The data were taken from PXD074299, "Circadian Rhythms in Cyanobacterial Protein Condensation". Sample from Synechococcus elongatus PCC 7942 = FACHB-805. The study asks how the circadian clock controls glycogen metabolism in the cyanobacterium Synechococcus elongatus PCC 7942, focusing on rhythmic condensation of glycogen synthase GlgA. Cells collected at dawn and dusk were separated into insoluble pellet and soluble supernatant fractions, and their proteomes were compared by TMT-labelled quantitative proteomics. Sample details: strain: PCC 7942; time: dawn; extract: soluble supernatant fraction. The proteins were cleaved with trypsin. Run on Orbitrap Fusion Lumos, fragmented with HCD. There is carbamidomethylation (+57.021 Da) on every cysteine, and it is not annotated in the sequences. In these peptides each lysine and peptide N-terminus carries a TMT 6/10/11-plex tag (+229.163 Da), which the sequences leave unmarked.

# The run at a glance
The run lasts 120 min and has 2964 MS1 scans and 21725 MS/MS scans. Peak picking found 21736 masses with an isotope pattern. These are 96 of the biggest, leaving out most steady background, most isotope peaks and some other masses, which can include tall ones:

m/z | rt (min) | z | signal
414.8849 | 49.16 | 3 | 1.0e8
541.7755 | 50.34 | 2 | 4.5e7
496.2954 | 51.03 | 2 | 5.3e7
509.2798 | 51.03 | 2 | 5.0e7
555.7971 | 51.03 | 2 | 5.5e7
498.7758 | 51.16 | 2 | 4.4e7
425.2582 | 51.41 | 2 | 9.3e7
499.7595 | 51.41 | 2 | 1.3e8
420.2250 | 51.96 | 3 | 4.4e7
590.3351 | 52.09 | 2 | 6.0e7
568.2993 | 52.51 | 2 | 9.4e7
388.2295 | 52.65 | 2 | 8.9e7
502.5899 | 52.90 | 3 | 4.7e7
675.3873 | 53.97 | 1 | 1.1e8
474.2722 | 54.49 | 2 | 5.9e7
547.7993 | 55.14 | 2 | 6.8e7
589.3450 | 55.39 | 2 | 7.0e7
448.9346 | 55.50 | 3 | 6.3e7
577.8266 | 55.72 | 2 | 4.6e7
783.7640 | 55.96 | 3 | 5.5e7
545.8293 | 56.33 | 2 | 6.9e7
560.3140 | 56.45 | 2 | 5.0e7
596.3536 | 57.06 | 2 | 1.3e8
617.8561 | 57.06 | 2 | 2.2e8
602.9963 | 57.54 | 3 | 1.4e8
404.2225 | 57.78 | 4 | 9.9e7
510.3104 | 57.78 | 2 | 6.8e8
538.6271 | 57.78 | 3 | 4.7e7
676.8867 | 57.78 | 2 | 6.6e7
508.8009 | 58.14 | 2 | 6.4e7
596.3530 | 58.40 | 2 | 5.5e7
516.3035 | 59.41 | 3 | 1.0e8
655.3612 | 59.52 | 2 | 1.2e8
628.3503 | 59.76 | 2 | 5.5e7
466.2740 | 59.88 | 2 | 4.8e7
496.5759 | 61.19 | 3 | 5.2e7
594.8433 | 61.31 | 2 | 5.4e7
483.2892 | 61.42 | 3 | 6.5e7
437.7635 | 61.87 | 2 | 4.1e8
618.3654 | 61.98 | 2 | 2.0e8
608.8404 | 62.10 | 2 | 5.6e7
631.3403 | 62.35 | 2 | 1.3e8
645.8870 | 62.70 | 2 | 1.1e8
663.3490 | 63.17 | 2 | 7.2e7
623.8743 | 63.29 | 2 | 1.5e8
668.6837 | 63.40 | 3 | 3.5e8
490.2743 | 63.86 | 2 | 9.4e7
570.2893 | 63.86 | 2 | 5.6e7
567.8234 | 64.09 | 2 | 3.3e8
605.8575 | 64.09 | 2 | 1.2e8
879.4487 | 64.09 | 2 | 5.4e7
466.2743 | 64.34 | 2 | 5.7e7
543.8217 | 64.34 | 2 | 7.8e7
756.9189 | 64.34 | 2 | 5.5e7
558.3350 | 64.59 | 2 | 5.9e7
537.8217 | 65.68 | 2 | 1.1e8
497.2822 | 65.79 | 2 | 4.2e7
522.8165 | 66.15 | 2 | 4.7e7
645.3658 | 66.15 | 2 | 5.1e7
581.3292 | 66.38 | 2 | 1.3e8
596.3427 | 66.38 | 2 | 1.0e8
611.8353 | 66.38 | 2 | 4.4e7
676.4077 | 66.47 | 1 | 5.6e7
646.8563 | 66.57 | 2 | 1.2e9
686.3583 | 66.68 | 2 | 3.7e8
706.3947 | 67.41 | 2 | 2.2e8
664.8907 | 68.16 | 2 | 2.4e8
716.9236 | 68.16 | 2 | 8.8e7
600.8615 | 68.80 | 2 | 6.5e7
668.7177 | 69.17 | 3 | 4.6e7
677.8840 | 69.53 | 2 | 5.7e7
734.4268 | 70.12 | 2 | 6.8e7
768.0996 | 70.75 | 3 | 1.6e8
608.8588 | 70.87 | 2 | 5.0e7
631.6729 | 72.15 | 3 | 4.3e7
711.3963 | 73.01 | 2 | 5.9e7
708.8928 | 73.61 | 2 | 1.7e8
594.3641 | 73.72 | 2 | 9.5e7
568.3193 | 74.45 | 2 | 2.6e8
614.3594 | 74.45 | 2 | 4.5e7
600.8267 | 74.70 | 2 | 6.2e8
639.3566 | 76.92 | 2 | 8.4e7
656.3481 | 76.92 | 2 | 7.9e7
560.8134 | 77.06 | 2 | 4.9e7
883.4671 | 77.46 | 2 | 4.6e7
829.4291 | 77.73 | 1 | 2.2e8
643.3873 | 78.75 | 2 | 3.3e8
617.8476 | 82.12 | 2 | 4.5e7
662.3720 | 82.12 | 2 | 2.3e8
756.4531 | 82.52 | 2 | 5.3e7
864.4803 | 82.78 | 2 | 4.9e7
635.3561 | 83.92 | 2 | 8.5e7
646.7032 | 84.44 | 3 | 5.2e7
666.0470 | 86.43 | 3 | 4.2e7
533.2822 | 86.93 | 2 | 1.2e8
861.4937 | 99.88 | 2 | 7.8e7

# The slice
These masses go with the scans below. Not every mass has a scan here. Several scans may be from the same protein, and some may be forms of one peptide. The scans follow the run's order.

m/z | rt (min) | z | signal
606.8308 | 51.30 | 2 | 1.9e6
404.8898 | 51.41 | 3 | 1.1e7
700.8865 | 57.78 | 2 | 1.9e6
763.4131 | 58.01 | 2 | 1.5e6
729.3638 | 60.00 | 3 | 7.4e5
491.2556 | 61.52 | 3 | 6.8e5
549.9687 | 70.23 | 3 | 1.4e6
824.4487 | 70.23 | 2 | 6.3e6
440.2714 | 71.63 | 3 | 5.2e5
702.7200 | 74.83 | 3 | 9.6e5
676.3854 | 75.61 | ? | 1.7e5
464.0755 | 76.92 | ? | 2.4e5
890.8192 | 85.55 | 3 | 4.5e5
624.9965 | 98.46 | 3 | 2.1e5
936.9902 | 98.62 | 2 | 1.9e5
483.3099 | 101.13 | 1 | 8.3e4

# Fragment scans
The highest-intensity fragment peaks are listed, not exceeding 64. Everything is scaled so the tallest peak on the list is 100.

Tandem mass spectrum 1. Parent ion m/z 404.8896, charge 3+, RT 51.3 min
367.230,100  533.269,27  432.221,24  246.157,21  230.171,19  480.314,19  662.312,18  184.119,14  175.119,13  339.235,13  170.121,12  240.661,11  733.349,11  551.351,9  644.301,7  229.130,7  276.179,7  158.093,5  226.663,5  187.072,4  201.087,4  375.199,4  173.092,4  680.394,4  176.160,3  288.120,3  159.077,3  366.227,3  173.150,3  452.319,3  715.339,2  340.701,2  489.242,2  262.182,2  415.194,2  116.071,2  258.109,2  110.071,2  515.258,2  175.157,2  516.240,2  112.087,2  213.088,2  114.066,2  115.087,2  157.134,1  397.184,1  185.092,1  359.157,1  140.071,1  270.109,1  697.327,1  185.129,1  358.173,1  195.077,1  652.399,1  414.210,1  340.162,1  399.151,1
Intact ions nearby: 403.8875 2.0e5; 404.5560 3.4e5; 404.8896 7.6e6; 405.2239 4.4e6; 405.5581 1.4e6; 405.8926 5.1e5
Peak identities: 175.119: y1 +R, 246.157: y2 +A, 375.199: y3 +E, 432.221: y4 +G, 533.269: y5 +T, 662.312: y6 +E, 733.349: y7 +A, 367.230: b1 +H, 184.119: b1²⁺, 480.314: b2 +L, 240.661: b2²⁺, 551.351: b3 +A, 276.179: b3²⁺, 680.394: b4 +E, 340.701: b4²⁺, 158.093: y1-NH3, 229.130: y2-NH3, 358.173: y3-NH3, 414.210: y4-H2O, 415.194: y4-NH3, 515.258: y5-H2O, 516.240: y5-NH3, 644.301: y6-H2O, 715.339: y7-H2O, 339.235: a1, 452.319: a2, 652.399: a4, 157.134: internal LA-CO, 159.077: internal TG, 173.092: internal AE-CO, 185.129: internal LA, 187.072: internal GE, 201.087: internal AE, 258.109: internal GEA, 270.109: internal ETG-H2O, 288.120: internal ETG, 359.157: internal AETG, 110.071: Imm-H, 112.087: Imm-R-NH3, 230.171: cleaved tag
Proposed peptide: HLAETGEAR
Chance of being right: 0.99

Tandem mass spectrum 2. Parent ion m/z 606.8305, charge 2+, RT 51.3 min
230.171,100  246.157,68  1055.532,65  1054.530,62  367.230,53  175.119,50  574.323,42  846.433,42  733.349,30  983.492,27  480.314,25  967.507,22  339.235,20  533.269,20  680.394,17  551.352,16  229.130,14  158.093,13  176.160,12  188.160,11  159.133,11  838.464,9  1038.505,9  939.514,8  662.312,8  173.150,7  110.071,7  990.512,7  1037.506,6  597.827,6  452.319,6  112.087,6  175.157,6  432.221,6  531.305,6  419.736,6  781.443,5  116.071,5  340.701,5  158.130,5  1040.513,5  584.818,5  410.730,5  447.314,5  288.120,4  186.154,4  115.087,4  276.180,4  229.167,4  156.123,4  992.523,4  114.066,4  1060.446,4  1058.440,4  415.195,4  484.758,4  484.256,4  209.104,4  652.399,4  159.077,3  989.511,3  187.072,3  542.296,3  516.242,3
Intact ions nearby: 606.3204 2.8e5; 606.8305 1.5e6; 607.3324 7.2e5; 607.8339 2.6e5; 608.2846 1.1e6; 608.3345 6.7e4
The same neutral mass as scan 1, in a different charge state and at about the same time. Recurring here: scan 1's b4, b4²⁺, y1, y2, y4, y5, y6 and y7.
Peak identities: 175.119: y1 +R, 246.157: y2 +A, 432.221: y4 +GE, 533.269: y5 +T, 662.312: y6 +E, 733.349: y7 +A, 846.433: y8 +L, 367.230: b1 +H, 480.314: b2 +L, 551.352: b3 +A, 680.394: b4 +E, 340.701: b4²⁺, 781.443: b5 +T, 838.464: b6 +G, 419.736: b6²⁺, 967.507: b7 +E, 484.256: b7²⁺, 158.093: y1-NH3, 229.130: y2-NH3, 415.195: y4-NH3, 516.242: y5-NH3, 410.730: b6-H2O²⁺, 339.235: a1, 452.319: a2, 652.399: a4, 939.514: a7, 597.827: precursor-H2O²⁺, 159.077: internal TG, 187.072: internal GE, 288.120: internal ETG, 110.071: Imm-H, 112.087: Imm-R-NH3, 230.171: cleaved tag, 484.758: b7²⁺ M+1
Proposed peptide: HLAETGEAR
Chance of being right: 0.99

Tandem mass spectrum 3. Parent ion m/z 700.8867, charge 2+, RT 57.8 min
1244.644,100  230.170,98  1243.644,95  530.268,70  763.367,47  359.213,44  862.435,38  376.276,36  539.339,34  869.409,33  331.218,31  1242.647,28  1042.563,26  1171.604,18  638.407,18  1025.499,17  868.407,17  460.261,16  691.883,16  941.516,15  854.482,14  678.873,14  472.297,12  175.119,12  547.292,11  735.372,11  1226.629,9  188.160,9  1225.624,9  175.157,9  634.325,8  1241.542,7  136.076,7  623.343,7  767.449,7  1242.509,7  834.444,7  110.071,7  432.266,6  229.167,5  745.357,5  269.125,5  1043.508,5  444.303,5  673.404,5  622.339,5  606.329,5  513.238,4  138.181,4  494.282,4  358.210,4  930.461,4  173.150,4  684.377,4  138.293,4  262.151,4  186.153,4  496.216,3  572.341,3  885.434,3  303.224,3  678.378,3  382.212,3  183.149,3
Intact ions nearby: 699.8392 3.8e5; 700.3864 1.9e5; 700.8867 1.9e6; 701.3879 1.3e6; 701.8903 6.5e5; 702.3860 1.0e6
Peak identities: 376.276: y1 +K, 539.339: y2 +Y, 638.407: y3 +V, 767.449: y4 +E, 854.482: y5 +S, 941.516: y6 +S, 1042.563: y7 +T, 359.213: b1 +E, 460.261: b2 +T, 547.292: b3 +S, 634.325: b4 +S, 763.367: b5 +E, 862.435: b6 +V, 1025.499: b7 +Y, 745.357: b5-H2O, 331.218: a1, 432.266: a2, 606.329: a4, 735.372: a5, 834.444: a6, 691.883: precursor-H2O²⁺, 136.076: Imm-Y, 230.170: cleaved tag
Proposed peptide: ETSSEVYK
Chance of being right: 0.99

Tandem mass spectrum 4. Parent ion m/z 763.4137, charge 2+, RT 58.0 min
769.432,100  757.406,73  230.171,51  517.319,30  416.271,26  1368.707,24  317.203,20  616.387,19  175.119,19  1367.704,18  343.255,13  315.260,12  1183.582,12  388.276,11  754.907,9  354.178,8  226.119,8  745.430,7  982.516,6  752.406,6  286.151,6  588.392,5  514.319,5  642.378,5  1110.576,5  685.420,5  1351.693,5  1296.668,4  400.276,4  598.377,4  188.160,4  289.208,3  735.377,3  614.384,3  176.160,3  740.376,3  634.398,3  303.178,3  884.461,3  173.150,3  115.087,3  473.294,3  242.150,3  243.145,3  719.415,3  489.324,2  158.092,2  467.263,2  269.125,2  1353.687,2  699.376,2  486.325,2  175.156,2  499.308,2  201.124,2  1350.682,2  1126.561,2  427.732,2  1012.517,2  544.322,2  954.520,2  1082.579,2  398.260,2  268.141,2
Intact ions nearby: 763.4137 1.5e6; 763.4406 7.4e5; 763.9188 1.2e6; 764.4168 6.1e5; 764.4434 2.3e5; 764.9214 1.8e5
Peak identities: 175.119: y1 +R, 303.178: y2 +Q, 544.322: y4 +QL, 769.432: y6 +PQ, 884.461: y7 +D, 1012.517: y8 +Q, 1126.561: y9 +N, 1183.582: y10 +G, 343.255: b1 +L, 400.276: b2 +G, 514.319: b3 +N, 642.378: b4 +Q, 757.406: b5 +D, 982.516: b7 +PQ, 1110.576: b8 +Q, 158.092: y1-NH3, 286.151: y2-NH3, 752.406: y6-NH3, 740.376: b5-NH3, 315.260: a1, 486.325: a3, 614.384: a4, 954.520: a7, 1082.579: a8, 754.907: precursor-NH3²⁺, 226.119: internal PQ, 242.150: internal QL, 354.178: internal PQQ, 467.263: internal PQQL, 230.171: cleaved tag
Proposed peptide: LGNQDPQQLQR
Chance of being right: 0.90

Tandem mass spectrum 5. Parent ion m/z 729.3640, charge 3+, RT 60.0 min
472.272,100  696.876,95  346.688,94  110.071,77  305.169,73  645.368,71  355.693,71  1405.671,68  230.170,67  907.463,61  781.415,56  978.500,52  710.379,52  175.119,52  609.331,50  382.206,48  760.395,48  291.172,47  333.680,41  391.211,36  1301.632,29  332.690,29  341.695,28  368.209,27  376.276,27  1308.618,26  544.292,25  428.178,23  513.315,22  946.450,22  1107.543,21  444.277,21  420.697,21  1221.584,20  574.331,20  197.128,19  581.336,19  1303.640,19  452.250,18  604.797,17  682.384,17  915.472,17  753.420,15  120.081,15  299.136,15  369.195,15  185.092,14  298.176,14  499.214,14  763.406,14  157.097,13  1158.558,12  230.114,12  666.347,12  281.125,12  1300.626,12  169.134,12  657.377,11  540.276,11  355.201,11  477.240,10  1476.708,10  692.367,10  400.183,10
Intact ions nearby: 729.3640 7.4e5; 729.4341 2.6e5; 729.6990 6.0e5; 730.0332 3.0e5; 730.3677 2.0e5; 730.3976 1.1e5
Peak identities: 175.119: y1 +R, 574.331: y5, 645.368: y6 +A, 760.395: y7 +D, 907.463: y8 +F, 978.500: y9 +A, 1107.543: y10 +E, 1221.584: y11 +N, 1308.618: y12 +S, 1405.671: y13 +P, 1476.708: y14 +A, 472.272: b3 +GGQ, 609.331: b4 +H, 305.169: b4²⁺, 710.379: b5 +T, 355.693: b5²⁺, 781.415: b6 +A, 391.211: b6²⁺, 540.276: b9²⁺ +PSN, 604.797: b10²⁺ +E, 692.367: b5-H2O, 346.688: b5-H2O²⁺, 763.406: b6-H2O, 382.206: b6-H2O²⁺, 444.277: a3, 581.336: a4, 682.384: a5, 753.420: a6, 157.097: internal PS-CO, 185.092: internal PS, 281.125: internal PSN-H2O, 299.136: internal PSN, 428.178: internal PSNE, 499.214: internal PSNEA, 110.071: Imm-H, 120.081: Imm-F, 230.170: cleaved tag
Proposed peptide: GGQHTAPSNEAFDASLQAR
Chance of being right: 0.99
Probably mixed in: AGADLCEPAAVR, 2+, precursor 729.88. Ions: 513.315: y5, 544.292: b4, 657.377: b5, 915.472: y8, 946.450: b7, 1158.558: y11

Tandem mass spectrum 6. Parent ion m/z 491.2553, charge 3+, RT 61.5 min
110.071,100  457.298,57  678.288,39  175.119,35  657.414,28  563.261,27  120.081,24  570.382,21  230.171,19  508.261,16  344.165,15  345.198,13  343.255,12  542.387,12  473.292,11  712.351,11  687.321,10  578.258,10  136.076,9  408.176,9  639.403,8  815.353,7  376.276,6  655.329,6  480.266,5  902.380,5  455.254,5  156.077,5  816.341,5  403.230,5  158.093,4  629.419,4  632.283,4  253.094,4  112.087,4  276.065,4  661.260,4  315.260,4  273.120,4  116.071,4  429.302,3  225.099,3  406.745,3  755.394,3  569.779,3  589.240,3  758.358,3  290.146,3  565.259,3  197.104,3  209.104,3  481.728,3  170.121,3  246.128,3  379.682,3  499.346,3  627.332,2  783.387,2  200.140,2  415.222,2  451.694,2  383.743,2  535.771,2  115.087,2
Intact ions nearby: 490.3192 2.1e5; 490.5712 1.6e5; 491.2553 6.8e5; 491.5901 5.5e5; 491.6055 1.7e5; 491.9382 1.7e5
Peak identities: 175.119: y1 +R, 290.146: y2 +D, 403.230: y3 +L, 563.261: y4 +C, 678.288: y5 +N[Deamidated], 815.353: y6 +H, 408.176: y6²⁺, 902.380: y7 +S, 451.694: y7²⁺, 565.259: y9²⁺ +NI, 343.255: b1 +L, 457.298: b2 +N, 570.382: b3 +I, 657.414: b4 +S, 455.254: b6²⁺ +HN[Deamidated], 158.093: y1-NH3, 273.120: y2-NH3, 661.260: y5-NH3, 639.403: b4-H2O, 315.260: a1, 429.302: a2, 542.387: a3, 629.419: a4, 197.104: internal SH-CO, 225.099: internal SH, 253.094: internal HN[Deamidated], 276.065: internal N[Deamidated]C, 110.071: Imm-H, 112.087: Imm-R-NH3, 230.171: cleaved tag
Proposed peptide: LNISHN[Deamidated]CLDR
Chance of being right: 0.99

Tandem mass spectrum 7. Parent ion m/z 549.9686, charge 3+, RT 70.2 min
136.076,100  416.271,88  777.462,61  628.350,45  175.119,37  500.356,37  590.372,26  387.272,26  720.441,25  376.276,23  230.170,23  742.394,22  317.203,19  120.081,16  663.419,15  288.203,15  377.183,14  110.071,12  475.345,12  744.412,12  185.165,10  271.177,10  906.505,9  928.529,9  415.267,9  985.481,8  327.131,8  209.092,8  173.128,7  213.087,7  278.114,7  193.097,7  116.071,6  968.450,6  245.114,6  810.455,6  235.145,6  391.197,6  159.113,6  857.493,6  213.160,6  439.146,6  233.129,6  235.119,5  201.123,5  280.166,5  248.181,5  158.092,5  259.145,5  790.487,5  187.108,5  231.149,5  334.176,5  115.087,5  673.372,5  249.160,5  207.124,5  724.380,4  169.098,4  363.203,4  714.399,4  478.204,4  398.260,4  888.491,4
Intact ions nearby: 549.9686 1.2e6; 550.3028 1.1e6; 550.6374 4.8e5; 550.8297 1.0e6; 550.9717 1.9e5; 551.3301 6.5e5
Peak identities: 175.119: y1 +R, 288.203: y2 +I, 387.272: y3 +V, 500.356: y4 +L, 663.419: y5 +Y, 720.441: y6 +G, 777.462: y7 +G, 906.505: y8 +E, 317.203: b1 +S, 416.271: b2 +V, 628.350: b4 +PD, 742.394: b5 +N, 985.481: b8 +EGG, 158.092: y1-NH3, 271.177: y2-NH3, 888.491: y8-H2O, 398.260: b2-H2O, 724.380: b5-H2O, 968.450: b8-NH3, 714.399: a5, 185.165: internal LV-CO, 213.087: internal PD, 213.160: internal LV, 278.114: internal GGY, 327.131: internal PDN, 334.176: internal GYL, 391.197: internal GGYL, 136.076: Imm-Y, 230.170: cleaved tag
Proposed peptide: SVPDNEGGYLVIR
Chance of being right: 0.99

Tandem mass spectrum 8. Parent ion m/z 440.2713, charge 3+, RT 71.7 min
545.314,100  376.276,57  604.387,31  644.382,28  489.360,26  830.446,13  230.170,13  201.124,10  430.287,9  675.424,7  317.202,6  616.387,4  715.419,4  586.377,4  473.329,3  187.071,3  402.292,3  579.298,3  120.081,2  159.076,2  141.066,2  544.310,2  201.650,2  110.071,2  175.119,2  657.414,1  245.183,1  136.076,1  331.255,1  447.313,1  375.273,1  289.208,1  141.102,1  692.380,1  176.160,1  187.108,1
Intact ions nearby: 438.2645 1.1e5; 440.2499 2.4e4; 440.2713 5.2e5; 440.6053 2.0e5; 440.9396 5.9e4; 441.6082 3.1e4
Peak identities: 376.276: y1 +K, 489.360: y2 +L, 245.183: y2²⁺, 604.387: y3 +D, 675.424: y4 +A, 317.202: b1 +S, 430.287: b2 +I, 545.314: b3 +D, 644.382: b4 +V, 715.419: b5 +A, 830.446: b6 +D, 586.377: y3-H2O, 657.414: y4-H2O, 289.208: a1, 402.292: a2, 616.387: a4, 159.076: internal AD-CO, 187.071: internal AD, 230.170: cleaved tag
Proposed peptide: SIDVADLK
Chance of being right: 0.99

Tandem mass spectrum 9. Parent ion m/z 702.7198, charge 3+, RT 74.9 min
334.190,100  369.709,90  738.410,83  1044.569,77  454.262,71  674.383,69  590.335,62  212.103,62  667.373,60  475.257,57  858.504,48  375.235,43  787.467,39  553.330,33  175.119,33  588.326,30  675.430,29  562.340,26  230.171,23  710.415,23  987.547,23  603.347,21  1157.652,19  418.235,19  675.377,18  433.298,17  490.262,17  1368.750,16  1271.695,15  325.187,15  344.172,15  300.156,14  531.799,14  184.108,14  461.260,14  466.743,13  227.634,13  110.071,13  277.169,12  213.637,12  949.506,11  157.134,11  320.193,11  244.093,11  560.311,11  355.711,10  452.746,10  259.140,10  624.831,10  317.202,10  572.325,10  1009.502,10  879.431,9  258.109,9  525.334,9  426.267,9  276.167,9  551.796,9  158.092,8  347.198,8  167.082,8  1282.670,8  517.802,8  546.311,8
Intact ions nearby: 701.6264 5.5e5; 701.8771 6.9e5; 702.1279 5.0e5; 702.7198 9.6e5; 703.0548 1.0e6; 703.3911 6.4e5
Peak identities: 175.119: y1 +R, 276.167: y2 +T, 375.235: y3 +V, 490.262: y4 +D, 603.347: y5 +I, 674.383: y6 +A, 787.467: y7 +I, 858.504: y8 +A, 987.547: y9 +E, 1044.569: y10 +G, 1157.652: y11 +L, 1271.695: y12 +N, 1368.750: y13 +P, 317.202: b1 +S, 454.262: b2 +H, 227.634: b2²⁺, 553.330: b3 +V, 277.169: b3²⁺, 667.373: b4 +N, 334.190: b4²⁺, 738.410: b5 +A, 369.709: b5²⁺, 418.235: b6²⁺ +P, 949.506: b7 +N, 475.257: b7²⁺, 531.799: b8²⁺ +L, 560.311: b9²⁺ +G, 624.831: b10²⁺ +E, 158.092: y1-NH3, 259.140: y2-NH3, 325.187: b4-H2O²⁺, 466.743: b7-NH3²⁺, 551.796: b9-NH3²⁺, 426.267: a2, 525.334: a3, 710.415: a5, 184.108: internal PN-CO, 212.103: internal PN, 258.109: internal GEA, 300.156: internal LGE, 110.071: Imm-H, 230.171: cleaved tag, 675.377: y6 M+1
Proposed peptide: SHVNAPNLGEAIAIDVTR
Chance of being right: 0.99

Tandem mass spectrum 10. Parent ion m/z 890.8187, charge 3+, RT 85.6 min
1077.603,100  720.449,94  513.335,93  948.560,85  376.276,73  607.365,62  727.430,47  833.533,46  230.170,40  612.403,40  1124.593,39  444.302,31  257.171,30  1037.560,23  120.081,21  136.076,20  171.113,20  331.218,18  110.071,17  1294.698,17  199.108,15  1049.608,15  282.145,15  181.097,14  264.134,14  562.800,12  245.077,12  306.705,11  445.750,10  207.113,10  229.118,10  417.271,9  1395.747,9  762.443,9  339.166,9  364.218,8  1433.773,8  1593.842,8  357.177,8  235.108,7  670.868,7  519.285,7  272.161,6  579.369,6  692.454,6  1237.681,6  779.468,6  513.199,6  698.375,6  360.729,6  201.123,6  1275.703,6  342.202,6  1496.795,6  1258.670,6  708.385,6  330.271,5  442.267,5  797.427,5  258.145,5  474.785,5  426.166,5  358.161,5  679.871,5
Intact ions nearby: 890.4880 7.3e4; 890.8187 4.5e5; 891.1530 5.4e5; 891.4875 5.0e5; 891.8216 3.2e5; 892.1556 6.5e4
Peak identities: 376.276: y1 +K, 513.335: y2 +H, 257.171: y2²⁺, 612.403: y3 +V, 306.705: y3²⁺, 727.430: y4 +D, 364.218: y4²⁺, 445.750: y5²⁺ +Y, 1037.560: y6 +F, 519.285: y6²⁺, 1124.593: y7 +S, 562.800: y7²⁺, 1237.681: y8 +L, 1294.698: y9 +G, 1395.747: y10 +T, 698.375: y10²⁺, 1496.795: y11 +T, 1593.842: y12 +P, 797.427: y12²⁺, 331.218: b1 +T, 444.302: b2 +L, 607.365: b3 +Y, 720.449: b4 +L, 833.533: b5 +I, 948.560: b6 +D, 1077.603: b7 +E, 1275.703: b9 +PT, 1433.773: b11 +TG, 579.369: a3, 692.454: a4, 1049.608: a7, 171.113: internal GL, 181.097: internal PT-H2O, 199.108: internal PT, 201.123: internal LS, 207.113: internal SF-CO, 229.118: internal ID, 235.108: internal SF, 245.077: internal DE, 258.145: internal GLS, 272.161: internal TGL, 342.202: internal LID, 357.177: internal PTTG, 358.161: internal IDE, 426.166: internal FYD, 513.199: internal SFYD, 110.071: Imm-H, 120.081: Imm-F, 136.076: Imm-Y, 230.170: cleaved tag
Proposed peptide: TLYLIDEPTTGLSFYDVHK
Chance of being right: 0.99

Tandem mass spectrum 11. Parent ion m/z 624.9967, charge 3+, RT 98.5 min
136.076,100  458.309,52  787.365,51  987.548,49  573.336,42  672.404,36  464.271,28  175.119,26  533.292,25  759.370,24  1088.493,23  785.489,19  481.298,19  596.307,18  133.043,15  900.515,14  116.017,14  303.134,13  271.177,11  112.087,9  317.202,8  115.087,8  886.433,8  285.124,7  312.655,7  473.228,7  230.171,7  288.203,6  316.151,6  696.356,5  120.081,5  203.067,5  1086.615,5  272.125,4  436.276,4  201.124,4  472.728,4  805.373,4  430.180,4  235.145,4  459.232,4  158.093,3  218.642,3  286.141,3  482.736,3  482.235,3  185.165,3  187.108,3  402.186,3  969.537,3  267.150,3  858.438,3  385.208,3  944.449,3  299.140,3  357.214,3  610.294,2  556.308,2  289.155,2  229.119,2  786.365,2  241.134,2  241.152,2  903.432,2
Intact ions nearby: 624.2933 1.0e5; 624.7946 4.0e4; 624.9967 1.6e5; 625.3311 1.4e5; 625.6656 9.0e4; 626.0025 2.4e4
Peak identities: 175.119: y1 +R, 288.203: y2 +I, 458.309: y4 +GL, 573.336: y5 +D, 672.404: y6 +V, 785.489: y7 +L, 900.515: y8 +D, 987.548: y9 +S, 1086.615: y10 +V, 317.202: b1 +S, 464.271: b2 +F, 787.365: b4 +CY, 886.433: b5 +V, 1088.493: b7 +SD, 158.093: y1-NH3, 271.177: y2-NH3, 556.308: y5-NH3, 969.537: y9-H2O, 696.356: y12-H2O²⁺, 436.276: a2, 596.307: a3, 759.370: a4, 858.438: a5, 187.108: internal VS, 201.124: internal DL-CO, 203.067: internal SD, 229.119: internal DL, 272.125: internal VDG, 286.141: internal DGL, 316.151: internal SDL, 385.208: internal LVDG, 112.087: Imm-R-NH3, 120.081: Imm-F, 133.043: Imm-C(cam), 136.076: Imm-Y, 230.171: cleaved tag
Proposed peptide: SFCYVSDLVDGLIR
Chance of being right: 0.99

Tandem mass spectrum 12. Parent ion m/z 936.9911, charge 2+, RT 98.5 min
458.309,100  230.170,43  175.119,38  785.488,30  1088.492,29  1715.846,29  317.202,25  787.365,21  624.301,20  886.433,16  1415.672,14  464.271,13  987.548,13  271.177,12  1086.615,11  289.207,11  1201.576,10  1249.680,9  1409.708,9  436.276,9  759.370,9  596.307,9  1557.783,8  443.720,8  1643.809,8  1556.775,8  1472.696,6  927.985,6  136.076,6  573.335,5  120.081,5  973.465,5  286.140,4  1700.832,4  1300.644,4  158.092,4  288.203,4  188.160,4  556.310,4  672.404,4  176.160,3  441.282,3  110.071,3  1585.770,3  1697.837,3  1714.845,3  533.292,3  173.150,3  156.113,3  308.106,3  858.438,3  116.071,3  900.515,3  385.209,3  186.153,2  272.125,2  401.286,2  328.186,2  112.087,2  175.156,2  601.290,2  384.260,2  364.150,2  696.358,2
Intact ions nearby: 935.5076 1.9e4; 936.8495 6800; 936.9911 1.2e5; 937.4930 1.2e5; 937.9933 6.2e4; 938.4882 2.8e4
Same neutral mass as scan 11, at another charge and at about the same time. Recurring here: scan 11's y2, y4, y5, y6, y7, y8, y9 and y10.
Peak identities: 175.119: y1 +R, 288.203: y2 +I, 401.286: y3 +L, 458.309: y4 +G, 573.335: y5 +D, 672.404: y6 +V, 785.488: y7 +L, 900.515: y8 +D, 987.548: y9 +S, 1086.615: y10 +V, 1249.680: y11 +Y, 1409.708: y12 +C, 1556.775: y13 +F, 317.202: b1 +S, 464.271: b2 +F, 624.301: b3 +C, 787.365: b4 +Y, 886.433: b5 +V, 973.465: b6 +S, 1088.492: b7 +D, 1201.576: b8 +L, 1300.644: b9 +V, 1415.672: b10 +D, 1472.696: b11 +G, 1585.770: b12 +L, 158.092: y1-NH3, 271.177: y2-NH3, 384.260: y3-NH3, 441.282: y4-NH3, 556.310: y5-NH3, 696.358: y12-H2O²⁺, 289.207: a1, 436.276: a2, 596.307: a3, 759.370: a4, 858.438: a5, 1557.783: a12, 927.985: precursor-H2O²⁺, 272.125: internal VDG, 286.140: internal DGL, 308.106: internal FC, 328.186: internal DLV, 385.209: internal LVDG, 112.087: Imm-R-NH3, 120.081: Imm-F, 136.076: Imm-Y, 230.170: cleaved tag
Proposed peptide: SFCYVSDLVDGLIR
Chance of being right: 0.99

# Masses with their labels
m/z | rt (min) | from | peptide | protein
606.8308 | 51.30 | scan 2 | HLAETGEAR | DUF1400 domain-containing protein (Q31JY0)
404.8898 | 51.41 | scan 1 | HLAETGEAR | DUF1400 domain-containing protein (Q31JY0)
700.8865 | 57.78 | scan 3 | ETSSEVYK | uvrA
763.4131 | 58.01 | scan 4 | LGNQDPQQLQR | DUF1400 domain-containing protein (Q31JY0)
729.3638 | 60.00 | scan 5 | GGQHTAPSNEAFDASLQAR | SAM-dependent methyltransferase (Q31KF4)
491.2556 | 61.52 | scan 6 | LNISHN[Deamidated]CLDR | acsA
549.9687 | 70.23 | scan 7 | SVPDNEGGYLVIR | acsA
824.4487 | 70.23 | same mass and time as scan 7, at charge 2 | SVPDNEGGYLVIR | acsA
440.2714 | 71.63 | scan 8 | SIDVADLK | DUF1400 domain-containing protein (Q31JY0)
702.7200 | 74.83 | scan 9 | SHVNAPNLGEAIAIDVTR | SAM-dependent methyltransferase (Q31KF4)
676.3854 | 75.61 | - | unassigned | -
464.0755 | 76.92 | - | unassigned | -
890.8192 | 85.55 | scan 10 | TLYLIDEPTTGLSFYDVHK | uvrA
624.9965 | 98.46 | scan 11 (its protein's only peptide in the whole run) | SFCYVSDLVDGLIR | UDP-glucuronate decarboxylase (Q31P40) (rests on one peptide)
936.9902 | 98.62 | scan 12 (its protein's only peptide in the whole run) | SFCYVSDLVDGLIR | UDP-glucuronate decarboxylase (Q31P40) (rests on one peptide)
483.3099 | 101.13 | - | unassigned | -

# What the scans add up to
- Scans 1, 2, 4 and 8: 3 peptides of DUF1400 domain-containing protein (Synpcc7942_2609, Q31JY0). These scans cover residues 38-54 and 63-73 of its 176 residues.
- Scans 3 and 10: 2 peptides of UvrABC system protein A (uvrA, Q31PZ0). These scans cover residues 437-444 and 908-926 of its 1003 residues.
- Scans 5 and 9: 2 peptides of SAM-dependent methyltransferase (Synpcc7942_2435, Q31KF4). These scans cover residues 72-89 and 146-164 of its 206 residues.
- Scans 6 and 7: 2 peptides of Acetyl-coenzyme A synthetase (acsA, Q31NI7). These scans cover residues 82-91 and 462-474 of its 656 residues.